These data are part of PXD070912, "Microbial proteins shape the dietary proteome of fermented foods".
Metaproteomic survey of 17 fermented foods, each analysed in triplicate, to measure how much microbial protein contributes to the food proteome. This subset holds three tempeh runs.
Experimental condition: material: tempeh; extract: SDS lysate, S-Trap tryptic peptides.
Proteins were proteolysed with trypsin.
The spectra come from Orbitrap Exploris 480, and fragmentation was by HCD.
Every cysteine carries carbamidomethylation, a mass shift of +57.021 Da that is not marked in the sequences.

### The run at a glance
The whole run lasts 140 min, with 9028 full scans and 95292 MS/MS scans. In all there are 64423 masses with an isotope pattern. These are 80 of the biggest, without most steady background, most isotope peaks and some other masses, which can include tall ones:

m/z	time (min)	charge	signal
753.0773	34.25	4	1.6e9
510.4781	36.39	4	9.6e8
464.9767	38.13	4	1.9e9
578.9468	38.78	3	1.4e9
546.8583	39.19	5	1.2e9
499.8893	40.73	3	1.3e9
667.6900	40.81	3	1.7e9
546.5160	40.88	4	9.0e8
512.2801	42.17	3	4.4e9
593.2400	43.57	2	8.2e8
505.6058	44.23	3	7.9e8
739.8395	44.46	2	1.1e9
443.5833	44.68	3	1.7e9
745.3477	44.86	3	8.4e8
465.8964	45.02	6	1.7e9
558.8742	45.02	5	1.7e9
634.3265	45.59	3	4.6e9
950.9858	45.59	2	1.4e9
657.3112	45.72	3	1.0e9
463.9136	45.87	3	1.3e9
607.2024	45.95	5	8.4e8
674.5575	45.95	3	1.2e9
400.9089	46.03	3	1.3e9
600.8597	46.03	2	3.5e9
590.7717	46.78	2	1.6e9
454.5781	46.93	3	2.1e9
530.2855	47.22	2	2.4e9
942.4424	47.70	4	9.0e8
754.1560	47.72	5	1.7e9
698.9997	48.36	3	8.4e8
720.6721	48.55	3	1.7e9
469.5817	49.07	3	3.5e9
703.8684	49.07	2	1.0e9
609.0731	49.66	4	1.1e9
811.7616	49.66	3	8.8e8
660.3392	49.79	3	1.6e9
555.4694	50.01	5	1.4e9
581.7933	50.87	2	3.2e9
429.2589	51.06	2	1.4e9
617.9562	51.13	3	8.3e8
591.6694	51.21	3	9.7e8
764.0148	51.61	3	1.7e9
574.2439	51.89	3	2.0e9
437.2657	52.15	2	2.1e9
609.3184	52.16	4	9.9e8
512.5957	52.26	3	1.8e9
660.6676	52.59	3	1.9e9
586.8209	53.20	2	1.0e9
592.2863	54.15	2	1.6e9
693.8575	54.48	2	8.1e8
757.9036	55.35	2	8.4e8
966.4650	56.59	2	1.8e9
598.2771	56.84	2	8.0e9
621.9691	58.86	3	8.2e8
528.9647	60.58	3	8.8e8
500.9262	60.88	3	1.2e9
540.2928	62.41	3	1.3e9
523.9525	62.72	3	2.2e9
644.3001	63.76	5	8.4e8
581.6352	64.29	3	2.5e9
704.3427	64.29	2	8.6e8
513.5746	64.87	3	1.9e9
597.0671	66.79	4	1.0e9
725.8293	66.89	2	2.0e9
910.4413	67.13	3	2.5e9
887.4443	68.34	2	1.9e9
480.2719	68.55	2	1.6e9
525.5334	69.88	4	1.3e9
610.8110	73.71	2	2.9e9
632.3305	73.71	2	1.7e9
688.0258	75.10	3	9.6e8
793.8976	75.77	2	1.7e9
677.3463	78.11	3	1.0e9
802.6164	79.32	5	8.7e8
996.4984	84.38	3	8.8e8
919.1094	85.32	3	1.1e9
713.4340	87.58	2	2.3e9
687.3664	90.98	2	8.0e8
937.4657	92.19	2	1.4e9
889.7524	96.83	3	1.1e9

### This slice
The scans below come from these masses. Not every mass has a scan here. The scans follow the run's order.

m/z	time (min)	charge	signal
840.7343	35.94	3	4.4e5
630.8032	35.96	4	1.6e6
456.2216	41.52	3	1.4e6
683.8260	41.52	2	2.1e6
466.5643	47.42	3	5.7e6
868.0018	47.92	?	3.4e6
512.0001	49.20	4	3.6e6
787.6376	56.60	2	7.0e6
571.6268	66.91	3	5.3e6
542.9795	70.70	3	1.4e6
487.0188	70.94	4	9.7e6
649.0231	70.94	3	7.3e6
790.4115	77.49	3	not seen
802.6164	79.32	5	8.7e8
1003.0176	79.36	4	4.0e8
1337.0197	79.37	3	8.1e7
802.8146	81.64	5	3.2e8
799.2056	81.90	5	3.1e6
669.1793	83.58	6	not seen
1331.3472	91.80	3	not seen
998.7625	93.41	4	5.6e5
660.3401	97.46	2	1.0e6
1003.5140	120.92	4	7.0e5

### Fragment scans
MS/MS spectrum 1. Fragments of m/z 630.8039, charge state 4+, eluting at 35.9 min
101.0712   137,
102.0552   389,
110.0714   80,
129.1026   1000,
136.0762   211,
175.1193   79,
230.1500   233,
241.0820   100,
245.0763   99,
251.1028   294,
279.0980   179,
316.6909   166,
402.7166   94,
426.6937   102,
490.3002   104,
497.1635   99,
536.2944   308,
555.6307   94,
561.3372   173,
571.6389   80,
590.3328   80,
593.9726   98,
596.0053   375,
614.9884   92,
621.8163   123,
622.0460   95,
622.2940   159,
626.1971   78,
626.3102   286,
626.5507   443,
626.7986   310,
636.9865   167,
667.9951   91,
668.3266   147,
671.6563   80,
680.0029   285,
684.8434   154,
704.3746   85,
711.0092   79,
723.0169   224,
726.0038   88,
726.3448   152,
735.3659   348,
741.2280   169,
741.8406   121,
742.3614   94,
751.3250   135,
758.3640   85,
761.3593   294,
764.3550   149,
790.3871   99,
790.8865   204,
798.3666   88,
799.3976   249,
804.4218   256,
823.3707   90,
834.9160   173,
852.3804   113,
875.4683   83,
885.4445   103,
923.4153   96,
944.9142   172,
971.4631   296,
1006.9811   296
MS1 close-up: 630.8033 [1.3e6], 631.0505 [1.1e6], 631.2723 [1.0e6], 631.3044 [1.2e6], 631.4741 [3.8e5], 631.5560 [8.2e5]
Proposed sequence: TKDYAGDTAQTSKDYAGDAAQKSK
Conf.: 99%
Ion assignments:
101.0712   137 immonium Q,
102.0552   389 none,
110.0714   80 none,
129.1026   1000 y1-H2O,
136.0762   211 immonium Y,
175.1193   79 none,
230.1500   233 b2,
241.0820   100 none,
245.0763   99 none,
251.1028   294 internal DY-CO,
279.0980   179 internal DY,
316.6909   166 y6++,
402.7166   94 y8++,
426.6937   102 b8++,
490.3002   104 y4,
497.1635   99 none,
536.2944   308 none,
555.6307   94 none,
561.3372   173 y5,
571.6389   80 none,
590.3328   80 none,
593.9726   98 none,
596.0053   375 none,
614.9884   92 none,
621.8163   123 none,
622.0460   95 none,
622.2940   159 none,
626.1971   78 none,
626.3102   286 none,
626.5507   443 p-NH3++++,
626.7986   310 p-NH3++++ iso1,
636.9865   167 none,
667.9951   91 none,
668.3266   147 none,
671.6563   80 y20+++,
680.0029   285 none,
684.8434   154 y13++,
704.3746   85 none,
711.0092   79 none,
723.0169   224 none,
726.0038   88 y21+++,
726.3448   152 y21+++ iso1,
735.3659   348 y14++,
741.2280   169 none,
741.8406   121 b14++,
742.3614   94 none,
751.3250   135 b7,
758.3640   85 none,
761.3593   294 none,
764.3550   149 y22+++,
790.3871   99 y15-H2O++,
790.8865   204 y15-NH3++,
798.3666   88 none,
799.3976   249 y15++,
804.4218   256 y8,
823.3707   90 b15++,
834.9160   173 y16++,
852.3804   113 b8,
875.4683   83 y9,
885.4445   103 y17++,
923.4153   96 b9,
944.9142   172 b18++,
971.4631   296 y19++,
1006.9811   296 y20++

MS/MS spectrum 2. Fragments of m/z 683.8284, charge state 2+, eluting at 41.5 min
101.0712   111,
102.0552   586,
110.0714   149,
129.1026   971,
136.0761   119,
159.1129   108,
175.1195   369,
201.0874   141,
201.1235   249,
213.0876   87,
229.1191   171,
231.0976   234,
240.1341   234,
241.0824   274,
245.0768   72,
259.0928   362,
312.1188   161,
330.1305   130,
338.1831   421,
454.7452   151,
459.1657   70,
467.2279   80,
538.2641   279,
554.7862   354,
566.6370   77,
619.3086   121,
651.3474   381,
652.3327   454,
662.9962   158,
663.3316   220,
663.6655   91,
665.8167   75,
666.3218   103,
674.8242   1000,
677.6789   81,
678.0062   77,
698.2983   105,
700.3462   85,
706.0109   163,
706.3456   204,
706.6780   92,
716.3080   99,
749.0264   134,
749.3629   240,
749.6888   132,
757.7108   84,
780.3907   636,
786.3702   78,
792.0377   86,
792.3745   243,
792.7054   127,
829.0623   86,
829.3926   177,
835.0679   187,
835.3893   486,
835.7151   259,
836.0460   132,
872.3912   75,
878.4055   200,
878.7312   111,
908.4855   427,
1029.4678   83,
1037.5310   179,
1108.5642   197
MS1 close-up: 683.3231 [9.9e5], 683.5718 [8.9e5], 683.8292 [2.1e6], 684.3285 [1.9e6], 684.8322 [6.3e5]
Proposed sequence: EEAEKEIAEYR
Conf.: 99%
Ion assignments:
101.0712   111 none,
102.0552   586 a1,
110.0714   149 none,
129.1026   971 none,
136.0761   119 immonium Y,
159.1129   108 none,
175.1195   369 y1,
201.0874   141 internal EA,
201.1235   249 none,
213.0876   87 none,
229.1191   171 none,
231.0976   234 a2,
240.1341   234 none,
241.0824   274 b2-H2O,
245.0768   72 none,
259.0928   362 b2,
312.1188   161 b3-H2O,
330.1305   130 b3,
338.1831   421 y2,
454.7452   151 y7++,
459.1657   70 none,
467.2279   80 y3,
538.2641   279 y4,
554.7862   354 y9++,
566.6370   77 none,
619.3086   121 y10++,
651.3474   381 y5,
652.3327   454 none,
662.9962   158 none,
663.3316   220 none,
663.6655   91 none,
665.8167   75 none,
666.3218   103 none,
674.8242   1000 p-H2O++,
677.6789   81 none,
678.0062   77 none,
698.2983   105 b6-H2O,
700.3462   85 none,
706.0109   163 none,
706.3456   204 none,
706.6780   92 none,
716.3080   99 b6,
749.0264   134 none,
749.3629   240 none,
749.6888   132 none,
757.7108   84 none,
780.3907   636 y6,
786.3702   78 none,
792.0377   86 none,
792.3745   243 none,
792.7054   127 none,
829.0623   86 none,
829.3926   177 b7,
835.0679   187 none,
835.3893   486 none,
835.7151   259 none,
836.0460   132 none,
872.3912   75 none,
878.4055   200 none,
878.7312   111 none,
908.4855   427 y7,
1029.4678   83 b9,
1037.5310   179 y8,
1108.5642   197 y9

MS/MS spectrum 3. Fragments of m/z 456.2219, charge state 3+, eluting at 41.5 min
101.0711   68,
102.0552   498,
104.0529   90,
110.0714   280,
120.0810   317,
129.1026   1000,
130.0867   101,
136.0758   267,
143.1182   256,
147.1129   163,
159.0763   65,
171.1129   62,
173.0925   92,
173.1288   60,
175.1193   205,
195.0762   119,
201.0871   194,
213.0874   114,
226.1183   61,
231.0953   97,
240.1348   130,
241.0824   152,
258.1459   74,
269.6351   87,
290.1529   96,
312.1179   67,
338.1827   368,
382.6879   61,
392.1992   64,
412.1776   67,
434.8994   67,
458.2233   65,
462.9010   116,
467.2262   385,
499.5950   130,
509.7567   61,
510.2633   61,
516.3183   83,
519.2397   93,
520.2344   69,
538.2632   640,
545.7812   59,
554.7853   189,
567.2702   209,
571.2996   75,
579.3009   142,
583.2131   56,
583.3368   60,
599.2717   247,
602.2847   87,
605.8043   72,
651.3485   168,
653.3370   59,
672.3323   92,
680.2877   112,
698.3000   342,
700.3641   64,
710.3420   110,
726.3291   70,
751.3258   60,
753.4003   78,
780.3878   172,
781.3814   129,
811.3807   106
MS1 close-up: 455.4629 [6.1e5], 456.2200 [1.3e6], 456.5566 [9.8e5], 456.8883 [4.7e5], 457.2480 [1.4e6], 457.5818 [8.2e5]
Same neutral mass as scan 2, in a different charge state and at about the same time. Recurring here: that scan's y1, y2, y3, y4, y5, y6 and y9++.
Proposed sequence: EEAEKEIAEYR
Conf.: 99%
Ion assignments:
101.0711   68 none,
102.0552   498 a1,
104.0529   90 none,
110.0714   280 none,
120.0810   317 none,
129.1026   1000 none,
130.0867   101 none,
136.0758   267 immonium Y,
143.1182   256 none,
147.1129   163 none,
159.0763   65 none,
171.1129   62 none,
173.0925   92 none,
173.1288   60 none,
175.1193   205 y1,
195.0762   119 none,
201.0871   194 none,
213.0874   114 none,
226.1183   61 none,
231.0953   97 a2,
240.1348   130 none,
241.0824   152 b2-H2O,
258.1459   74 none,
269.6351   87 y4++,
290.1529   96 none,
312.1179   67 b3-H2O,
338.1827   368 y2,
382.6879   61 none,
392.1992   64 none,
412.1776   67 none,
434.8994   67 none,
458.2233   65 internal EAEK,
462.9010   116 none,
467.2262   385 y3,
499.5950   130 none,
509.7567   61 none,
510.2633   61 y8-H2O++,
516.3183   83 none,
519.2397   93 none,
520.2344   69 none,
538.2632   640 y4,
545.7812   59 y9-H2O++,
554.7853   189 y9++,
567.2702   209 none,
571.2996   75 none,
579.3009   142 none,
583.2131   56 none,
583.3368   60 none,
599.2717   247 none,
602.2847   87 none,
605.8043   72 none,
651.3485   168 y5,
653.3370   59 none,
672.3323   92 none,
680.2877   112 none,
698.3000   342 b6-H2O,
700.3641   64 none,
710.3420   110 none,
726.3291   70 none,
751.3258   60 none,
753.4003   78 none,
780.3878   172 y6,
781.3814   129 none,
811.3807   106 b7-H2O

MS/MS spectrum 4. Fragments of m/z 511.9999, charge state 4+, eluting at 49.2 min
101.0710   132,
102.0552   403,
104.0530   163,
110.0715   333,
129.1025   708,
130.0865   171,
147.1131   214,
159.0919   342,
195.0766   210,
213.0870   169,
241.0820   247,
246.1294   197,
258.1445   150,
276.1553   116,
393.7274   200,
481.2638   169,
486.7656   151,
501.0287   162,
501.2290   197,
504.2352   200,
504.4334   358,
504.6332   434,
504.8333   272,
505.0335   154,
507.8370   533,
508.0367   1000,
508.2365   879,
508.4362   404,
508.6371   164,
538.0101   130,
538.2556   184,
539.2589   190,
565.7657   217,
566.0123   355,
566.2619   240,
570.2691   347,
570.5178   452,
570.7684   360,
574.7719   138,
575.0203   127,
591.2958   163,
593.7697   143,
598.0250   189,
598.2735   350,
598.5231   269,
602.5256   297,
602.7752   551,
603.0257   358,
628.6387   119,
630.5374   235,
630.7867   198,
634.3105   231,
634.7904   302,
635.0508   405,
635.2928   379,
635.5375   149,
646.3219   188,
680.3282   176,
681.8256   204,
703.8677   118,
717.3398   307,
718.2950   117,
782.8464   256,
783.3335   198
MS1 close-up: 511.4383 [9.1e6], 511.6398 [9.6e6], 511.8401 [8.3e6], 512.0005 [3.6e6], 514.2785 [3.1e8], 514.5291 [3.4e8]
Proposed sequence: HVMIMAADVVKEDDCRR
Conf.: 90%
Ion assignments:
101.0710   132 none,
102.0552   403 immonium E,
104.0530   163 immonium M,
110.0715   333 immonium H,
129.1025   708 none,
130.0865   171 none,
147.1131   214 none,
159.0919   342 none,
195.0766   210 none,
213.0870   169 none,
241.0820   247 none,
246.1294   197 y3++,
258.1445   150 none,
276.1553   116 none,
393.7274   200 none,
481.2638   169 b4,
486.7656   151 none,
501.0287   162 none,
501.2290   197 none,
504.2352   200 none,
504.4334   358 none,
504.6332   434 none,
504.8333   272 none,
505.0335   154 none,
507.8370   533 none,
508.0367   1000 none,
508.2365   879 none,
508.4362   404 none,
508.6371   164 none,
538.0101   130 none,
538.2556   184 none,
539.2589   190 y8++,
565.7657   217 none,
566.0123   355 none,
566.2619   240 none,
570.2691   347 none,
570.5178   452 none,
570.7684   360 none,
574.7719   138 none,
575.0203   127 none,
591.2958   163 none,
593.7697   143 none,
598.0250   189 none,
598.2735   350 none,
598.5231   269 none,
602.5256   297 none,
602.7752   551 none,
603.0257   358 none,
628.6387   119 none,
630.5374   235 none,
630.7867   198 none,
634.3105   231 none,
634.7904   302 none,
635.0508   405 none,
635.2928   379 none,
635.5375   149 none,
646.3219   188 none,
680.3282   176 none,
681.8256   204 y11++,
703.8677   118 none,
717.3398   307 y12++,
718.2950   117 none,
782.8464   256 none,
783.3335   198 none

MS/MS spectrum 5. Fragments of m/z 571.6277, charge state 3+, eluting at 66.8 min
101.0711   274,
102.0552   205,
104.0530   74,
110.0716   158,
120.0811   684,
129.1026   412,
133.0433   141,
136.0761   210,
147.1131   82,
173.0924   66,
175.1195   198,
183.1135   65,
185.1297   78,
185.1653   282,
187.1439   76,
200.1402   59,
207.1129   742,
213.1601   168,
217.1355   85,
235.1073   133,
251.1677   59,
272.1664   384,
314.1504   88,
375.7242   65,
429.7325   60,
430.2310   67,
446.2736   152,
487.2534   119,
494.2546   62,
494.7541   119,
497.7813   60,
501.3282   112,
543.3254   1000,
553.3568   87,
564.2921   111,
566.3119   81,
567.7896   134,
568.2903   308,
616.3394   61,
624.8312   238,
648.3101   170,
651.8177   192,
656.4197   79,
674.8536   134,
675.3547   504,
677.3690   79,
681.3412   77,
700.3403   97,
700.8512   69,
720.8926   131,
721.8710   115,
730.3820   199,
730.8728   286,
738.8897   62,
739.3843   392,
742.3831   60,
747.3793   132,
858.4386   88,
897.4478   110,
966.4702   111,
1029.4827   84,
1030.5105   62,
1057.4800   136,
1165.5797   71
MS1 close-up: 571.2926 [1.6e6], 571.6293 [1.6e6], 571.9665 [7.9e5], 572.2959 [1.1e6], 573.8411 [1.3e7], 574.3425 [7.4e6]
Proposed sequence: VLTPHADYCLPGITR
Conf.: 90%
Ion assignments:
101.0711   274 none,
102.0552   205 none,
104.0530   74 none,
110.0716   158 immonium H,
120.0811   684 none,
129.1026   412 none,
133.0433   141 immonium C(cam),
136.0761   210 immonium Y,
147.1131   82 none,
173.0924   66 none,
175.1195   198 y1,
183.1135   65 none,
185.1297   78 none,
185.1653   282 a2,
187.1439   76 none,
200.1402   59 none,
207.1129   742 none,
213.1601   168 b2,
217.1355   85 none,
235.1073   133 none,
251.1677   59 none,
272.1664   384 y5++,
314.1504   88 none,
375.7242   65 none,
429.7325   60 none,
430.2310   67 none,
446.2736   152 y4,
487.2534   119 none,
494.2546   62 none,
494.7541   119 none,
497.7813   60 none,
501.3282   112 none,
543.3254   1000 y5,
553.3568   87 none,
564.2921   111 none,
566.3119   81 none,
567.7896   134 none,
568.2903   308 none,
616.3394   61 none,
624.8312   238 none,
648.3101   170 none,
651.8177   192 y11++,
656.4197   79 none,
674.8536   134 none,
675.3547   504 none,
677.3690   79 none,
681.3412   77 none,
700.3403   97 y12++,
700.8512   69 none,
720.8926   131 none,
721.8710   115 none,
730.3820   199 none,
730.8728   286 none,
738.8897   62 none,
739.3843   392 none,
742.3831   60 none,
747.3793   132 none,
858.4386   88 none,
897.4478   110 b8,
966.4702   111 none,
1029.4827   84 a9,
1030.5105   62 none,
1057.4800   136 b9,
1165.5797   71 y10

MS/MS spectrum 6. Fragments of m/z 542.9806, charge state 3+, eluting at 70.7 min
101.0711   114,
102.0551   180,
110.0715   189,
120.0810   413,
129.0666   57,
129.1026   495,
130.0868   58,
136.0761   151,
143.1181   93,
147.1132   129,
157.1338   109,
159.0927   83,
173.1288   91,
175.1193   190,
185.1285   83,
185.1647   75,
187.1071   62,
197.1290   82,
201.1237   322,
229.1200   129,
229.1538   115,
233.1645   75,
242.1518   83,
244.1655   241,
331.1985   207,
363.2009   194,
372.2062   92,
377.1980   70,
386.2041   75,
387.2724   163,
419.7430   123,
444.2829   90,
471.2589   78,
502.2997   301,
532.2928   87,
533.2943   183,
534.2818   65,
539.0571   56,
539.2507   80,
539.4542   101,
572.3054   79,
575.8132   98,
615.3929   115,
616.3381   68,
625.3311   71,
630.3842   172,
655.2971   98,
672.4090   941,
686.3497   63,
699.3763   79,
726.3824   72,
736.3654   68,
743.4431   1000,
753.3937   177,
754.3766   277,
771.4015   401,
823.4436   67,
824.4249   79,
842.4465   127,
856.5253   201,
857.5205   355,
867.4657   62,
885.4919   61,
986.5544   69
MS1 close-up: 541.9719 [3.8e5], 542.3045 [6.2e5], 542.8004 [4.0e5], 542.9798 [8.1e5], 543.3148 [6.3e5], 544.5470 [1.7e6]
Proposed sequence: QATKDAGVIAGLN(deam)VLR
Conf.: 90%
Ion assignments:
101.0711   114 a1,
102.0551   180 none,
110.0715   189 none,
120.0810   413 none,
129.0666   57 internal AG,
129.1026   495 none,
130.0868   58 none,
136.0761   151 none,
143.1181   93 none,
147.1132   129 none,
157.1338   109 internal IA-CO,
159.0927   83 none,
173.1288   91 none,
175.1193   190 y1,
185.1285   83 internal IA,
185.1647   75 none,
187.1071   62 none,
197.1290   82 none,
201.1237   322 internal LN(deam)-CO,
229.1200   129 internal LN(deam),
229.1538   115 none,
233.1645   75 none,
242.1518   83 internal IAG,
244.1655   241 none,
331.1985   207 none,
363.2009   194 none,
372.2062   92 none,
377.1980   70 b8-H2O++,
386.2041   75 b8++,
387.2724   163 y3,
419.7430   123 none,
444.2829   90 none,
471.2589   78 none,
502.2997   301 y4,
532.2928   87 none,
533.2943   183 none,
534.2818   65 none,
539.0571   56 none,
539.2507   80 none,
539.4542   101 none,
572.3054   79 none,
575.8132   98 none,
615.3929   115 none,
616.3381   68 none,
625.3311   71 none,
630.3842   172 none,
655.2971   98 none,
672.4090   941 y6,
686.3497   63 none,
699.3763   79 none,
726.3824   72 none,
736.3654   68 none,
743.4431   1000 y7,
753.3937   177 b8-H2O,
754.3766   277 b8-NH3,
771.4015   401 b8,
823.4436   67 none,
824.4249   79 none,
842.4465   127 none,
856.5253   201 y8,
857.5205   355 none,
867.4657   62 b9-NH3,
885.4919   61 none,
986.5544   69 none

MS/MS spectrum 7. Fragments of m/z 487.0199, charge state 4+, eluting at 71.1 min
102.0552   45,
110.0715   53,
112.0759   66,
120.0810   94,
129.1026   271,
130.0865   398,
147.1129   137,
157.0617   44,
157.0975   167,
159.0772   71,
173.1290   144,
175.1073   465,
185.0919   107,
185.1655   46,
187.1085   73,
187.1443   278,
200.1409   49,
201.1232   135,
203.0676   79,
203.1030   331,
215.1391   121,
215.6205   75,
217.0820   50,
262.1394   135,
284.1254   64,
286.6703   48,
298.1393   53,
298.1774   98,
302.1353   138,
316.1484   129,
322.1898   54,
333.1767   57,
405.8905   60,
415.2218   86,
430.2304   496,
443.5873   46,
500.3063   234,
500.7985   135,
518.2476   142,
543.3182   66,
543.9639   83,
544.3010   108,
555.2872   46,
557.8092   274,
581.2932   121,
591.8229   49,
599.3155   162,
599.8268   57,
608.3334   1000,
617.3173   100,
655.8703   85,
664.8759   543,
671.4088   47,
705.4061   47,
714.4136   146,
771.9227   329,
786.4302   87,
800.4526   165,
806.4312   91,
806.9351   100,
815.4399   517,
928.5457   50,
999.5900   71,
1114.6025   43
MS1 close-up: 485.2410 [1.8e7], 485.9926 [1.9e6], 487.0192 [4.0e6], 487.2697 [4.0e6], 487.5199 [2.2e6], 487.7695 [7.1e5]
Proposed sequence: TTLSDVLTDAKEKLPADK
Conf.: 99%
Ion assignments:
102.0552   45 immonium E,
110.0715   53 none,
112.0759   66 none,
120.0810   94 none,
129.1026   271 y1-H2O,
130.0865   398 y1-NH3,
147.1129   137 y1,
157.0617   44 none,
157.0975   167 none,
159.0772   71 none,
173.1290   144 internal LS-CO,
175.1073   465 a2,
185.0919   107 b2-H2O,
185.1655   46 none,
187.1085   73 none,
187.1443   278 internal TL-CO,
200.1409   49 internal AK,
201.1232   135 internal LS,
203.0676   79 internal SD,
203.1030   331 b2,
215.1391   121 internal TL,
215.6205   75 y4++,
217.0820   50 internal TD,
262.1394   135 y2,
284.1254   64 internal PAD,
286.6703   48 none,
298.1393   53 none,
298.1774   98 b3-H2O,
302.1353   138 internal SDV,
316.1484   129 y3-NH3,
322.1898   54 none,
333.1767   57 y3,
405.8905   60 y11+++,
415.2218   86 internal LSDV,
430.2304   496 y4,
443.5873   46 y12+++,
500.3063   234 none,
500.7985   135 none,
518.2476   142 b5,
543.3182   66 y5,
543.9639   83 y15+++,
544.3010   108 y15+++ iso1,
555.2872   46 none,
557.8092   274 y10++,
581.2932   121 none,
591.8229   49 none,
599.3155   162 none,
599.8268   57 y11-NH3++,
608.3334   1000 y11++,
617.3173   100 b6,
655.8703   85 y12-H2O++,
664.8759   543 y12++,
671.4088   47 y6,
705.4061   47 y13-H2O++,
714.4136   146 y13++,
771.9227   329 y14++,
786.4302   87 none,
800.4526   165 y7,
806.4312   91 y15-H2O++,
806.9351   100 b15++,
815.4399   517 y15++,
928.5457   50 y8,
999.5900   71 y9,
1114.6025   43 y10

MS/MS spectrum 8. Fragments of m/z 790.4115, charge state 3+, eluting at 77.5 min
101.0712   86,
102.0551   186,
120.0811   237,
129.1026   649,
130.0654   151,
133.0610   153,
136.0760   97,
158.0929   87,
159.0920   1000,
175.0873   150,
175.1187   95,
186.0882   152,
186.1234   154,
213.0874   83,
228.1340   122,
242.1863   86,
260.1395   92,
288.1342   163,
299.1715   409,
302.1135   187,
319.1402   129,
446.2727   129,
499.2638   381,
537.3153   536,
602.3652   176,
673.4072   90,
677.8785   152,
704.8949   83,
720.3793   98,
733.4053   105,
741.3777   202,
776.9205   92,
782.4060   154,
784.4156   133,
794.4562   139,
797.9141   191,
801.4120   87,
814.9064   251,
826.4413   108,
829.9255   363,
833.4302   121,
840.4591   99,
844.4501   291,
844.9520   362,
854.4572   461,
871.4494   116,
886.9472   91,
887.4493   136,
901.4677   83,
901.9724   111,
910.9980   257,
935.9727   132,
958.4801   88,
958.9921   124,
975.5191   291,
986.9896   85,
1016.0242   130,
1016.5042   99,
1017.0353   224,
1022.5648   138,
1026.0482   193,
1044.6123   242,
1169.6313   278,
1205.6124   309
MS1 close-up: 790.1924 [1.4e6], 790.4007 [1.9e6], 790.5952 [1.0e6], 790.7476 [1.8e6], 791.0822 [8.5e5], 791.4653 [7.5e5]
Proposed sequence: LNALKPDNRIESEGGLIETWN
Conf.: 90%
Ion assignments:
101.0712   86 none,
102.0551   186 immonium E,
120.0811   237 none,
129.1026   649 none,
130.0654   151 none,
133.0610   153 y1,
136.0760   97 none,
158.0929   87 none,
159.0920   1000 immonium W,
175.0873   150 none,
175.1187   95 none,
186.0882   152 none,
186.1234   154 none,
213.0874   83 none,
228.1340   122 b2,
242.1863   86 none,
260.1395   92 none,
288.1342   163 none,
299.1715   409 b3,
302.1135   187 y2-NH3,
319.1402   129 y2,
446.2727   129 none,
499.2638   381 internal DNRI,
537.3153   536 none,
602.3652   176 none,
673.4072   90 none,
677.8785   152 none,
704.8949   83 none,
720.3793   98 none,
733.4053   105 none,
741.3777   202 none,
776.9205   92 none,
782.4060   154 none,
784.4156   133 none,
794.4562   139 none,
797.9141   191 b15++,
801.4120   87 none,
814.9064   251 none,
826.4413   108 none,
829.9255   363 none,
833.4302   121 none,
840.4591   99 none,
844.4501   291 none,
844.9520   362 none,
854.4572   461 b16++,
871.4494   116 none,
886.9472   91 none,
887.4493   136 none,
901.4677   83 none,
901.9724   111 none,
910.9980   257 b17++,
935.9727   132 none,
958.4801   88 none,
958.9921   124 none,
975.5191   291 b18++,
986.9896   85 none,
1016.0242   130 none,
1016.5042   99 none,
1017.0353   224 b19-H2O++,
1022.5648   138 none,
1026.0482   193 b19++,
1044.6123   242 none,
1169.6313   278 none,
1205.6124   309 none

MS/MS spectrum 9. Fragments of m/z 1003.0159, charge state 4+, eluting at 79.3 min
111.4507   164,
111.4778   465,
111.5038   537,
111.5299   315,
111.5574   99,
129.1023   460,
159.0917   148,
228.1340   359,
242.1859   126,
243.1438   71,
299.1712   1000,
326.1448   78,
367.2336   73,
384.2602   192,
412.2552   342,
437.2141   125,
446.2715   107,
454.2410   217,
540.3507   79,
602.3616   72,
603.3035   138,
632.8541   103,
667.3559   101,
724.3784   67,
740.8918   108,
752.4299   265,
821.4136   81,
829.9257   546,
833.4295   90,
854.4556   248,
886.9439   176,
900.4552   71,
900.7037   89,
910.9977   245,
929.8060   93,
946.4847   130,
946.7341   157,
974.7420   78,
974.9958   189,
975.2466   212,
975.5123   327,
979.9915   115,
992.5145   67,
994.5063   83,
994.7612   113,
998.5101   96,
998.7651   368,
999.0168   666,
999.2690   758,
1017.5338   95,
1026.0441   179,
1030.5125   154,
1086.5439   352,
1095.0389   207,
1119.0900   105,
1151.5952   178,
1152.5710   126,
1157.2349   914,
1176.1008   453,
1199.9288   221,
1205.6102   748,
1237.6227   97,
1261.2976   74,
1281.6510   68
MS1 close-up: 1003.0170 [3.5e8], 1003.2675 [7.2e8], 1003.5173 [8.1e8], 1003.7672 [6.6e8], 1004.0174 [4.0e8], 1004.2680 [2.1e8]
Compared with scan 8, this peptide measures about 1639.82 Da heavier. Recurring here: scan 8's b2, b3, b16++, b17++, b18++ and b19++.
Proposed sequence: LNALKPDNRIESEGGLIETWNPNNKPFQCAGVALSR
Conf.: 99%
Ion assignments:
111.4507   164 none,
111.4778   465 none,
111.5038   537 none,
111.5299   315 none,
111.5574   99 none,
129.1023   460 none,
159.0917   148 immonium W,
228.1340   359 b2,
242.1859   126 internal LK,
243.1438   71 internal NK,
299.1712   1000 b3,
326.1448   78 internal NPN,
367.2336   73 none,
384.2602   192 a4,
412.2552   342 b4,
437.2141   125 none,
446.2715   107 y4,
454.2410   217 internal PNNK,
540.3507   79 b5,
602.3616   72 y6,
603.3035   138 y11++,
632.8541   103 b11++,
667.3559   101 y12++,
724.3784   67 y13++,
740.8918   108 b13++,
752.4299   265 b7,
821.4136   81 y15-NH3++,
829.9257   546 y15++,
833.4295   90 y8,
854.4556   248 b16++,
886.9439   176 y16++,
900.4552   71 none,
900.7037   89 none,
910.9977   245 b17++,
929.8060   93 none,
946.4847   130 none,
946.7341   157 none,
974.7420   78 y35++++,
974.9958   189 y35++++ iso1,
975.2466   212 y35++++ iso2,
975.5123   327 b18++,
979.9915   115 y17++,
992.5145   67 none,
994.5063   83 none,
994.7612   113 none,
998.5101   96 p-H2O++++,
998.7651   368 p-NH3++++,
999.0168   666 p-NH3++++ iso1,
999.2690   758 p-NH3++++ iso2,
1017.5338   95 b19-NH3++,
1026.0441   179 b19++,
1030.5125   154 y18++,
1086.5439   352 y29+++,
1095.0389   207 y19++,
1119.0900   105 b20++,
1151.5952   178 none,
1152.5710   126 none,
1157.2349   914 y31+++,
1176.1008   453 b21++,
1199.9288   221 y32+++,
1205.6102   748 y11,
1237.6227   97 y33+++,
1261.2976   74 y34+++,
1281.6510   68 b23++

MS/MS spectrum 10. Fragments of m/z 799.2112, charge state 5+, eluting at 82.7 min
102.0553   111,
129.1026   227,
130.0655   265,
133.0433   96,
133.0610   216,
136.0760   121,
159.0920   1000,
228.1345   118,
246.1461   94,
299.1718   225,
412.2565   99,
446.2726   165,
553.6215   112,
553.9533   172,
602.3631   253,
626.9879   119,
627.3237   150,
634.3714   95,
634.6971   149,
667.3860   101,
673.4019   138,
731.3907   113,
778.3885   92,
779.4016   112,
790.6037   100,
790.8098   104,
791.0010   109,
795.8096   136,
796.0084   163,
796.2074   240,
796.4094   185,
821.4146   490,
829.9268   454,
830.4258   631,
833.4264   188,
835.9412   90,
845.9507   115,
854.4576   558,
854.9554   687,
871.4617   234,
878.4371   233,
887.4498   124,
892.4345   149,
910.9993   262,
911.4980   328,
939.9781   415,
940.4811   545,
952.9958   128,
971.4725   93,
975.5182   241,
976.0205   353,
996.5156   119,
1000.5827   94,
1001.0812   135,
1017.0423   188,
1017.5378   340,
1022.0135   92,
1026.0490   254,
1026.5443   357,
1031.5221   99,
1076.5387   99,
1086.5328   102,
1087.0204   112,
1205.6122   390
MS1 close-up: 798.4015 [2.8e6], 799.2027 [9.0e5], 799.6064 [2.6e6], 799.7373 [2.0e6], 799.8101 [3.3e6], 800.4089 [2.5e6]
Proposed sequence: LNALKPDNRIESEGGLIETWN(-nh3)PNNKPFQCAGVALSR
Conf.: 15%
Runners-up: LNALKPDNRIESEGGLIETWNPN(-nh3)NKPFQCAGVALSR, 15%; LNALKPDNRIESEGGLIETWNPNN(-nh3)KPFQCAGVALSR, 15%; other, 55%
Too few site-determining ions to place the modification firmly.
Ion assignments, assuming the first:
102.0553   111 immonium E,
129.1026   227 none,
130.0655   265 none,
133.0433   96 immonium C(cam),
133.0610   216 none,
136.0760   121 none,
159.0920   1000 immonium W,
228.1345   118 b2,
246.1461   94 none,
299.1718   225 b3,
412.2565   99 b4,
446.2726   165 y4,
553.6215   112 y15+++,
553.9533   172 y15+++ iso1,
602.3631   253 y6,
626.9879   119 none,
627.3237   150 none,
634.3714   95 none,
634.6971   149 none,
667.3860   101 none,
673.4019   138 y7,
731.3907   113 none,
778.3885   92 none,
779.4016   112 none,
790.6037   100 none,
790.8098   104 none,
791.0010   109 none,
795.8096   136 p-NH3^5,
796.0084   163 p-NH3^5 iso1,
796.2074   240 p-NH3^5 iso2,
796.4094   185 p-NH3^5 iso3,
821.4146   490 y15-NH3++,
829.9268   454 y15++,
830.4258   631 y15++ iso1,
833.4264   188 y8,
835.9412   90 none,
845.9507   115 b16-NH3++,
854.4576   558 b16++,
854.9554   687 b16++ iso1,
871.4617   234 none,
878.4371   233 y16++,
887.4498   124 none,
892.4345   149 none,
910.9993   262 b17++,
911.4980   328 b17++ iso1,
939.9781   415 none,
940.4811   545 none,
952.9958   128 none,
971.4725   93 y17++,
975.5182   241 b18++,
976.0205   353 b18++ iso1,
996.5156   119 none,
1000.5827   94 none,
1001.0812   135 none,
1017.0423   188 b19-H2O++,
1017.5378   340 b19-NH3++,
1022.0135   92 none,
1026.0490   254 b19++,
1026.5443   357 b19++ iso1,
1031.5221   99 none,
1076.5387   99 none,
1086.5328   102 none,
1087.0204   112 none,
1205.6122   390 y11

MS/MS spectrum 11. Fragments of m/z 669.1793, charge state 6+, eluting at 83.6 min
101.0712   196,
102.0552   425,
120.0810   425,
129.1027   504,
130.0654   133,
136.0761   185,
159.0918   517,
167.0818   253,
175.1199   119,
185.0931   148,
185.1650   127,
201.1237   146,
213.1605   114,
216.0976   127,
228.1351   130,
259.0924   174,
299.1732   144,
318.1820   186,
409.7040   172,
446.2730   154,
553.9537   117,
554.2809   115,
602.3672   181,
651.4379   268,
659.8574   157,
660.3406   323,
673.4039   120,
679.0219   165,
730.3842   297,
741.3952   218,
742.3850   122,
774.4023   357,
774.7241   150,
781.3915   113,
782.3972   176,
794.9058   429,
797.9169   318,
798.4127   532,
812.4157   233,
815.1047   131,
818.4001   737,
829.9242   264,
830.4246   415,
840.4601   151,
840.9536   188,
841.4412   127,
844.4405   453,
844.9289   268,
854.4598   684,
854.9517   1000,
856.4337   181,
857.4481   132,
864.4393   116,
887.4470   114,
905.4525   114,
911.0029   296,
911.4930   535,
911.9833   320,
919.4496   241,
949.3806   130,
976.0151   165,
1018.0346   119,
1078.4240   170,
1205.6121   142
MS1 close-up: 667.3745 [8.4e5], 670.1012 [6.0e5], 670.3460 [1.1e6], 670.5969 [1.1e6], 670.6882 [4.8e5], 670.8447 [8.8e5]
Relative to scan 9, the neutral mass is about 1.00 Da heavier. Recurring here: that scan's b2, b3, y4, y6, y11 and y15++. Shifted by that mass, divided by the ion's charge: scan 9's b13++ to 741.3952, b16++ to 854.9517, b17++ to 911.4930, b18++ to 976.0151.
Proposed sequence: LNALKPDN(deam)RIESEGGLIETWNPNNKPFQCAGVALSR
Conf.: 55%
Runners-up: LNALKPDNRIESEGGLIETWNPNN(deam)KPFQCAGVALSR, 10%; LNALKPDNRIESEGGLIETWNPN(deam)NKPFQCAGVALSR, 10%; other, 25%
Too few site-determining ions to place the modification firmly.
Ion assignments, assuming the first:
101.0712   196 immonium Q,
102.0552   425 immonium E,
120.0810   425 immonium F,
129.1027   504 none,
130.0654   133 none,
136.0761   185 none,
159.0918   517 immonium W,
167.0818   253 none,
175.1199   119 y1,
185.0931   148 none,
185.1650   127 none,
201.1237   146 none,
213.1605   114 none,
216.0976   127 none,
228.1351   130 b2,
259.0924   174 none,
299.1732   144 b3,
318.1820   186 none,
409.7040   172 none,
446.2730   154 y4,
553.9537   117 none,
554.2809   115 none,
602.3672   181 y6,
651.4379   268 none,
659.8574   157 none,
660.3406   323 none,
673.4039   120 y7,
679.0219   165 none,
730.3842   297 none,
741.3952   218 b13++,
742.3850   122 none,
774.4023   357 none,
774.7241   150 none,
781.3915   113 y14++,
782.3972   176 none,
794.9058   429 none,
797.9169   318 none,
798.4127   532 b15++,
812.4157   233 none,
815.1047   131 none,
818.4001   737 none,
829.9242   264 y15++,
830.4246   415 y15++ iso1,
840.4601   151 none,
840.9536   188 none,
841.4412   127 none,
844.4405   453 none,
844.9289   268 none,
854.4598   684 none,
854.9517   1000 b16++,
856.4337   181 none,
857.4481   132 none,
864.4393   116 none,
887.4470   114 none,
905.4525   114 none,
911.0029   296 none,
911.4930   535 b17++,
911.9833   320 none,
919.4496   241 none,
949.3806   130 none,
976.0151   165 b18++,
1018.0346   119 b19-NH3++,
1078.4240   170 none,
1205.6121   142 y11

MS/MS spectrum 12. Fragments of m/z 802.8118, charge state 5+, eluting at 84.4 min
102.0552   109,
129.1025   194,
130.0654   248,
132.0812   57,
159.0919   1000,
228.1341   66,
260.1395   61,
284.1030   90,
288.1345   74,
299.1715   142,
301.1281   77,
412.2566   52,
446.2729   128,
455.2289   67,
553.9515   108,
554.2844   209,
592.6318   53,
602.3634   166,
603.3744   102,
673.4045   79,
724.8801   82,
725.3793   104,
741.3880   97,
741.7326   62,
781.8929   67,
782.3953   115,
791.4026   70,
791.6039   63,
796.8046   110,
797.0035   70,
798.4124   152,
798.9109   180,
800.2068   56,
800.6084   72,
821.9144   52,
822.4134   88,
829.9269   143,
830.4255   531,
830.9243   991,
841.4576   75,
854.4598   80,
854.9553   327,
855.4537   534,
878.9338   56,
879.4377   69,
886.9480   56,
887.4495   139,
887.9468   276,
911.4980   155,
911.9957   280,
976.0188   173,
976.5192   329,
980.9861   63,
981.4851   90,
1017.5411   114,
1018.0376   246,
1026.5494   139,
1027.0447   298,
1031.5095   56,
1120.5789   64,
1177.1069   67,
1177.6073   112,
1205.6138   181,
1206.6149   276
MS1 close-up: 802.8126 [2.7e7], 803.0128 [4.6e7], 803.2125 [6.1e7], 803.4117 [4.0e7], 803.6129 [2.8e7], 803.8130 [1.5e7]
Against scan 9, the neutral mass is about 0.99 Da heavier. Shared peaks include that scan's b2, b3, b4, y4, y6, y11, y15++ and y16++. Shifted by that mass, divided by the ion's charge: that scan's b13++ to 741.3880, b16++ to 854.9553, b17++ to 911.4980, b18++ to 976.0188, b19++ to 1026.5494.
Proposed sequence: LNALKPDN(deam)RIESEGGLIETWNPNNKPFQCAGVALSR
Conf.: 85%
Runners-up: other, 15%
Ion assignments:
102.0552   109 immonium E,
129.1025   194 none,
130.0654   248 none,
132.0812   57 none,
159.0919   1000 immonium W,
228.1341   66 b2,
260.1395   61 none,
284.1030   90 none,
288.1345   74 none,
299.1715   142 b3,
301.1281   77 none,
412.2566   52 b4,
446.2729   128 y4,
455.2289   67 none,
553.9515   108 none,
554.2844   209 none,
592.6318   53 none,
602.3634   166 y6,
603.3744   102 none,
673.4045   79 y7,
724.8801   82 none,
725.3793   104 none,
741.3880   97 b13++,
741.7326   62 none,
781.8929   67 none,
782.3953   115 none,
791.4026   70 none,
791.6039   63 none,
796.8046   110 none,
797.0035   70 none,
798.4124   152 b15++,
798.9109   180 b15++ iso1,
800.2068   56 none,
800.6084   72 none,
821.9144   52 none,
822.4134   88 none,
829.9269   143 y15++,
830.4255   531 none,
830.9243   991 none,
841.4576   75 none,
854.4598   80 none,
854.9553   327 b16++,
855.4537   534 b16++ iso1,
878.9338   56 none,
879.4377   69 none,
886.9480   56 y16++,
887.4495   139 none,
887.9468   276 none,
911.4980   155 b17++,
911.9957   280 b17++ iso1,
976.0188   173 b18++,
976.5192   329 b18++ iso1,
980.9861   63 none,
981.4851   90 none,
1017.5411   114 b19-H2O++,
1018.0376   246 b19-NH3++,
1026.5494   139 b19++,
1027.0447   298 b19++ iso1,
1031.5095   56 none,
1120.5789   64 none,
1177.1069   67 none,
1177.6073   112 none,
1205.6138   181 y11,
1206.6149   276 none

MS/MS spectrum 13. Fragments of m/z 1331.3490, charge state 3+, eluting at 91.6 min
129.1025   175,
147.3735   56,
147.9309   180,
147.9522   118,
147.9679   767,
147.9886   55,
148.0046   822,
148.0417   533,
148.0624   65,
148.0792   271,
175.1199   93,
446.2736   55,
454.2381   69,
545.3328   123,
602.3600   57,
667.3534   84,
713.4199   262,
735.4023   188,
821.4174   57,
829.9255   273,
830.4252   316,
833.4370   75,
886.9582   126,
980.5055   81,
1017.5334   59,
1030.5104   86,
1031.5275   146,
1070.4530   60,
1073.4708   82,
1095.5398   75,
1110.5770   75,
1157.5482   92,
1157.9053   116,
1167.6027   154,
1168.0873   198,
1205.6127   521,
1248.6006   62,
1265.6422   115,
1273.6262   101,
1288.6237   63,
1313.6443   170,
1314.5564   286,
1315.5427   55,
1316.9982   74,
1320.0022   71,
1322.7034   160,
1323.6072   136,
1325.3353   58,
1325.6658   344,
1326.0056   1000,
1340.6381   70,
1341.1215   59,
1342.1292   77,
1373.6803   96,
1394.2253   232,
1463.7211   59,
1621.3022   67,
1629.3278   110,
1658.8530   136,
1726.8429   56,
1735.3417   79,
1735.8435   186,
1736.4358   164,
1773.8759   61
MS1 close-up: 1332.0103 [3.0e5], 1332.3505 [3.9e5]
Proposed sequence: LN(-nh3)ALKPDNRIESEGGLIETWNPNNKPFQCAGVALSR
Conf.: 30%
Runners-up: other, 70%
Ion assignments:
129.1025   175 none,
147.3735   56 none,
147.9309   180 none,
147.9522   118 none,
147.9679   767 none,
147.9886   55 none,
148.0046   822 none,
148.0417   533 none,
148.0624   65 none,
148.0792   271 none,
175.1199   93 y1,
446.2736   55 y4,
454.2381   69 none,
545.3328   123 y5,
602.3600   57 y6,
667.3534   84 y12++,
713.4199   262 none,
735.4023   188 b7,
821.4174   57 y15-NH3++,
829.9255   273 y15++,
830.4252   316 y15++ iso1,
833.4370   75 y8,
886.9582   126 y16++,
980.5055   81 none,
1017.5334   59 b19++,
1030.5104   86 y18++,
1031.5275   146 none,
1070.4530   60 none,
1073.4708   82 none,
1095.5398   75 none,
1110.5770   75 b20++,
1157.5482   92 none,
1157.9053   116 none,
1167.6027   154 b21++,
1168.0873   198 none,
1205.6127   521 y11,
1248.6006   62 none,
1265.6422   115 none,
1273.6262   101 none,
1288.6237   63 none,
1313.6443   170 none,
1314.5564   286 none,
1315.5427   55 none,
1316.9982   74 none,
1320.0022   71 none,
1322.7034   160 none,
1323.6072   136 none,
1325.3353   58 p-H2O+++,
1325.6658   344 p-NH3+++,
1326.0056   1000 p-NH3+++ iso1,
1340.6381   70 none,
1341.1215   59 none,
1342.1292   77 none,
1373.6803   96 none,
1394.2253   232 b25++,
1463.7211   59 b13,
1621.3022   67 none,
1629.3278   110 y29++,
1658.8530   136 y15,
1726.8429   56 y31-NH3++,
1735.3417   79 y31++,
1735.8435   186 y31++ iso1,
1736.4358   164 none,
1773.8759   61 b32++

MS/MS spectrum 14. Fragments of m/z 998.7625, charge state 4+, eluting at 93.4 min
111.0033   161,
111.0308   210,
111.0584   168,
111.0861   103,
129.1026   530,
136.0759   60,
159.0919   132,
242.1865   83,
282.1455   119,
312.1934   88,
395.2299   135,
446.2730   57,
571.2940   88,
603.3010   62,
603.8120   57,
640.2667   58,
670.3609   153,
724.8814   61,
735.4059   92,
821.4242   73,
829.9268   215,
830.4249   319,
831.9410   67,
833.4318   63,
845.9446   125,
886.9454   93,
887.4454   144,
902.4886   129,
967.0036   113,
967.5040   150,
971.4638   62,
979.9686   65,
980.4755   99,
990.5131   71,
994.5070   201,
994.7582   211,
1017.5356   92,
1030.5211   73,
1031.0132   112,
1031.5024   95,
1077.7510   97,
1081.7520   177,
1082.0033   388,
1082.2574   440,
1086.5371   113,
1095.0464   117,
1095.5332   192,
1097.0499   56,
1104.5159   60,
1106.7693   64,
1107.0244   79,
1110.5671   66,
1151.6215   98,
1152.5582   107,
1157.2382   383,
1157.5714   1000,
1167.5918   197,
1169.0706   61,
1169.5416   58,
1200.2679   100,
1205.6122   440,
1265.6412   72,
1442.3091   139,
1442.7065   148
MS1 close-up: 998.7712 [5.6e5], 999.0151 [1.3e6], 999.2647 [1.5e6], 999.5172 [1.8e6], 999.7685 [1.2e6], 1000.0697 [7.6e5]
Proposed sequence: LN(-nh3)ALKPDNRIESEGGLIETWNPNNKPFQCAGVALSR
Conf.: 35%
Runners-up: other, 65%
Ion assignments:
111.0033   161 none,
111.0308   210 none,
111.0584   168 none,
111.0861   103 none,
129.1026   530 none,
136.0759   60 none,
159.0919   132 immonium W,
242.1865   83 none,
282.1455   119 b3,
312.1934   88 none,
395.2299   135 b4,
446.2730   57 y4,
571.2940   88 none,
603.3010   62 y11++,
603.8120   57 none,
640.2667   58 none,
670.3609   153 none,
724.8814   61 none,
735.4059   92 b7,
821.4242   73 y15-NH3++,
829.9268   215 y15++,
830.4249   319 y15++ iso1,
831.9410   67 none,
833.4318   63 y8,
845.9446   125 b16++,
886.9454   93 y16++,
887.4454   144 y16++ iso1,
902.4886   129 b17++,
967.0036   113 b18++,
967.5040   150 b18++ iso1,
971.4638   62 y17-NH3++,
979.9686   65 y17++,
980.4755   99 y17++ iso1,
990.5131   71 none,
994.5070   201 p-NH3++++,
994.7582   211 p-NH3++++ iso1,
1017.5356   92 b19++,
1030.5211   73 y18++,
1031.0132   112 none,
1031.5024   95 none,
1077.7510   97 none,
1081.7520   177 none,
1082.0033   388 none,
1082.2574   440 none,
1086.5371   113 y29+++,
1095.0464   117 y19++,
1095.5332   192 none,
1097.0499   56 none,
1104.5159   60 none,
1106.7693   64 none,
1107.0244   79 none,
1110.5671   66 b20++,
1151.6215   98 none,
1152.5582   107 none,
1157.2382   383 y31+++,
1157.5714   1000 y31+++ iso1,
1167.5918   197 b21++,
1169.0706   61 none,
1169.5416   58 none,
1200.2679   100 none,
1205.6122   440 y11,
1265.6412   72 none,
1442.3091   139 none,
1442.7065   148 b26++

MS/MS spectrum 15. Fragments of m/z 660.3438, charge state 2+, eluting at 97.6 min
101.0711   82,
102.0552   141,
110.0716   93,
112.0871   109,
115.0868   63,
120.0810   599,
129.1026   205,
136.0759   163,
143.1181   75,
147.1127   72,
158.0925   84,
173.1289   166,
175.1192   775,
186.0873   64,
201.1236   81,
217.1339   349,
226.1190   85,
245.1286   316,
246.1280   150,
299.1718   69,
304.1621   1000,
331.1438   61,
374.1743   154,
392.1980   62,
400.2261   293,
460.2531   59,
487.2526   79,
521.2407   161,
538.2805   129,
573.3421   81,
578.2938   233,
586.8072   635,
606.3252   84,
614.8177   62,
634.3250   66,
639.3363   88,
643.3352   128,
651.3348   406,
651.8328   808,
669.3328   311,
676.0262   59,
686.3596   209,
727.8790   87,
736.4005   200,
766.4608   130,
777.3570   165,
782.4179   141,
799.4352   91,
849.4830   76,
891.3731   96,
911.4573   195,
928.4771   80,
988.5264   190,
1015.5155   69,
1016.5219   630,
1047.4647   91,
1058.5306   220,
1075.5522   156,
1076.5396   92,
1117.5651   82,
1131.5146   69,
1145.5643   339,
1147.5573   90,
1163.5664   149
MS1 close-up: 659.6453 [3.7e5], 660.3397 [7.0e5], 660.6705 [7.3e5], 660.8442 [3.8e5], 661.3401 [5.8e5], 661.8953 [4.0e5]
Proposed sequence: FPFELPREER
Conf.: 99%
Ion assignments:
101.0711   82 none,
102.0552   141 immonium E,
110.0716   93 none,
112.0871   109 immonium R-NH3,
115.0868   63 none,
120.0810   599 immonium F,
129.1026   205 none,
136.0759   163 none,
143.1181   75 none,
147.1127   72 none,
158.0925   84 y1-NH3,
173.1289   166 none,
175.1192   775 y1,
186.0873   64 none,
201.1236   81 none,
217.1339   349 a2,
226.1190   85 none,
245.1286   316 b2,
246.1280   150 none,
299.1718   69 none,
304.1621   1000 y2,
331.1438   61 none,
374.1743   154 internal PFE,
392.1980   62 b3,
400.2261   293 y6++,
460.2531   59 none,
487.2526   79 internal PFEL,
521.2407   161 b4,
538.2805   129 y8++,
573.3421   81 none,
578.2938   233 y9-NH3++,
586.8072   635 y9++,
606.3252   84 a5,
614.8177   62 none,
634.3250   66 b5,
639.3363   88 none,
643.3352   128 none,
651.3348   406 p-H2O++,
651.8328   808 p-NH3++,
669.3328   311 y5-NH3,
676.0262   59 none,
686.3596   209 y5,
727.8790   87 none,
736.4005   200 none,
766.4608   130 none,
777.3570   165 none,
782.4179   141 y6-NH3,
799.4352   91 none,
849.4830   76 none,
891.3731   96 none,
911.4573   195 y7-NH3,
928.4771   80 none,
988.5264   190 a8,
1015.5155   69 none,
1016.5219   630 b8,
1047.4647   91 none,
1058.5306   220 y8-NH3,
1075.5522   156 y8,
1076.5396   92 none,
1117.5651   82 a9,
1131.5146   69 none,
1145.5643   339 b9,
1147.5573   90 none,
1163.5664   149 none

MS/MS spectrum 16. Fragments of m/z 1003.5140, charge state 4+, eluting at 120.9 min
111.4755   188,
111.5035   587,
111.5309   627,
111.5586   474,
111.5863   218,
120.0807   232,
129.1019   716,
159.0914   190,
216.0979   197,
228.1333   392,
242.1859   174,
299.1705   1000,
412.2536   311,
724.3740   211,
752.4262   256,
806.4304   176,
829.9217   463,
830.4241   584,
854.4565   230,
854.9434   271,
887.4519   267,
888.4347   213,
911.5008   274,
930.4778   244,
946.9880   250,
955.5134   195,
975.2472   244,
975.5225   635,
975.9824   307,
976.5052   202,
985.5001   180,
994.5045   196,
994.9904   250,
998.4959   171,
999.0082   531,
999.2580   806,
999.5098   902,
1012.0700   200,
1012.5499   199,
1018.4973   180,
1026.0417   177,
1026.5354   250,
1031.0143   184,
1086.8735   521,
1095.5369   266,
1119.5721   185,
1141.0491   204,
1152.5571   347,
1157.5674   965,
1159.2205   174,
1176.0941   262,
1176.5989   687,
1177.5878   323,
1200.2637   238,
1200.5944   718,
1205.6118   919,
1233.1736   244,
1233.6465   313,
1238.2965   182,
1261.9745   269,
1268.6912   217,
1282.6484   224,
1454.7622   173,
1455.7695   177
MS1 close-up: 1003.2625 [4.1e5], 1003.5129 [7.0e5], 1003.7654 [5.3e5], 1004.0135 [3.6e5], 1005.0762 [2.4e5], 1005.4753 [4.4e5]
Proposed sequence: LNALKPDNRIESEGGLIETWNPN(deam)NKPFQCAGVALSR picked at isotope +1
Conf.: 50%
Runners-up: LNALKPDN(deam)RIESEGGLIETWNPN(deam)NKPFQCAGVALSR, 20%; other, 30%
Either deamidation, or the instrument picked a heavier isotope.
Ion assignments, assuming the first:
111.4755   188 none,
111.5035   587 none,
111.5309   627 none,
111.5586   474 none,
111.5863   218 none,
120.0807   232 immonium F,
129.1019   716 none,
159.0914   190 immonium W,
216.0979   197 none,
228.1333   392 b2,
242.1859   174 none,
299.1705   1000 b3,
412.2536   311 b4,
724.3740   211 y13++,
752.4262   256 b7,
806.4304   176 none,
829.9217   463 none,
830.4241   584 y15++,
854.4565   230 b16++,
854.9434   271 none,
887.4519   267 y16++,
888.4347   213 none,
911.5008   274 none,
930.4778   244 none,
946.9880   250 none,
955.5134   195 none,
975.2472   244 none,
975.5225   635 b18++,
975.9824   307 none,
976.5052   202 none,
985.5001   180 none,
994.5045   196 none,
994.9904   250 none,
998.4959   171 none,
999.0082   531 p-NH3++++,
999.2580   806 p-NH3++++ iso1,
999.5098   902 p-NH3++++ iso2,
1012.0700   200 none,
1012.5499   199 none,
1018.4973   180 none,
1026.0417   177 b19++,
1026.5354   250 b19++ iso1,
1031.0143   184 y18++,
1086.8735   521 y29+++,
1095.5369   266 y19++,
1119.5721   185 none,
1141.0491   204 none,
1152.5571   347 none,
1157.5674   965 y31+++,
1159.2205   174 none,
1176.0941   262 b21++,
1176.5989   687 b21++ iso1,
1177.5878   323 none,
1200.2637   238 y32+++,
1200.5944   718 y32+++ iso1,
1205.6118   919 y11,
1233.1736   244 none,
1233.6465   313 none,
1238.2965   182 none,
1261.9745   269 none,
1268.6912   217 none,
1282.6484   224 none,
1454.7622   173 none,
1455.7695   177 none

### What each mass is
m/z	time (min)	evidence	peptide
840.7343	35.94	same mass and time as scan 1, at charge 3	TKDYAGDTAQTSKDYAGDAAQKSK
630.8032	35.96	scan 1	TKDYAGDTAQTSKDYAGDAAQKSK
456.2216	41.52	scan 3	EEAEKEIAEYR
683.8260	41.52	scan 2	EEAEKEIAEYR
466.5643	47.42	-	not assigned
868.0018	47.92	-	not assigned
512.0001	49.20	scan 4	HVMIMAADVVKEDDCRR
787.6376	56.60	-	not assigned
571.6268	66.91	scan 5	VLTPHADYCLPGITR
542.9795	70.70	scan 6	QATKDAGVIAGLN(deam)VLR
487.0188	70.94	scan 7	TTLSDVLTDAKEKLPADK
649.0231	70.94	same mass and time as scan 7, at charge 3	TTLSDVLTDAKEKLPADK
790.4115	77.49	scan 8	LNALKPDNRIESEGGLIETWN
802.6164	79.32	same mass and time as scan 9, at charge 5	LNALKPDNRIESEGGLIETWNPNNKPFQCAGVALSR
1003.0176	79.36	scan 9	LNALKPDNRIESEGGLIETWNPNNKPFQCAGVALSR
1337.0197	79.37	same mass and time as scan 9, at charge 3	LNALKPDNRIESEGGLIETWNPNNKPFQCAGVALSR
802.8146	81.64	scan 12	LNALKPDN(deam)RIESEGGLIETWNPNNKPFQCAGVALSR
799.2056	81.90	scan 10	LNALKPDNRIESEGGLIETWN(-nh3)PNNKPFQCAGVALSR (only a guess)
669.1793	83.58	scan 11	LNALKPDN(deam)RIESEGGLIETWNPNNKPFQCAGVALSR (uncertain)
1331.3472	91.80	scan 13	LN(-nh3)ALKPDNRIESEGGLIETWNPNNKPFQCAGVALSR (only a guess)
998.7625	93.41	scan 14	LN(-nh3)ALKPDNRIESEGGLIETWNPNNKPFQCAGVALSR (only a guess)
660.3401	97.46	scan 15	FPFELPREER
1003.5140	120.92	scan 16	LNALKPDNRIESEGGLIETWNPN(deam)NKPFQCAGVALSR picked at isotope +1 (only a guess)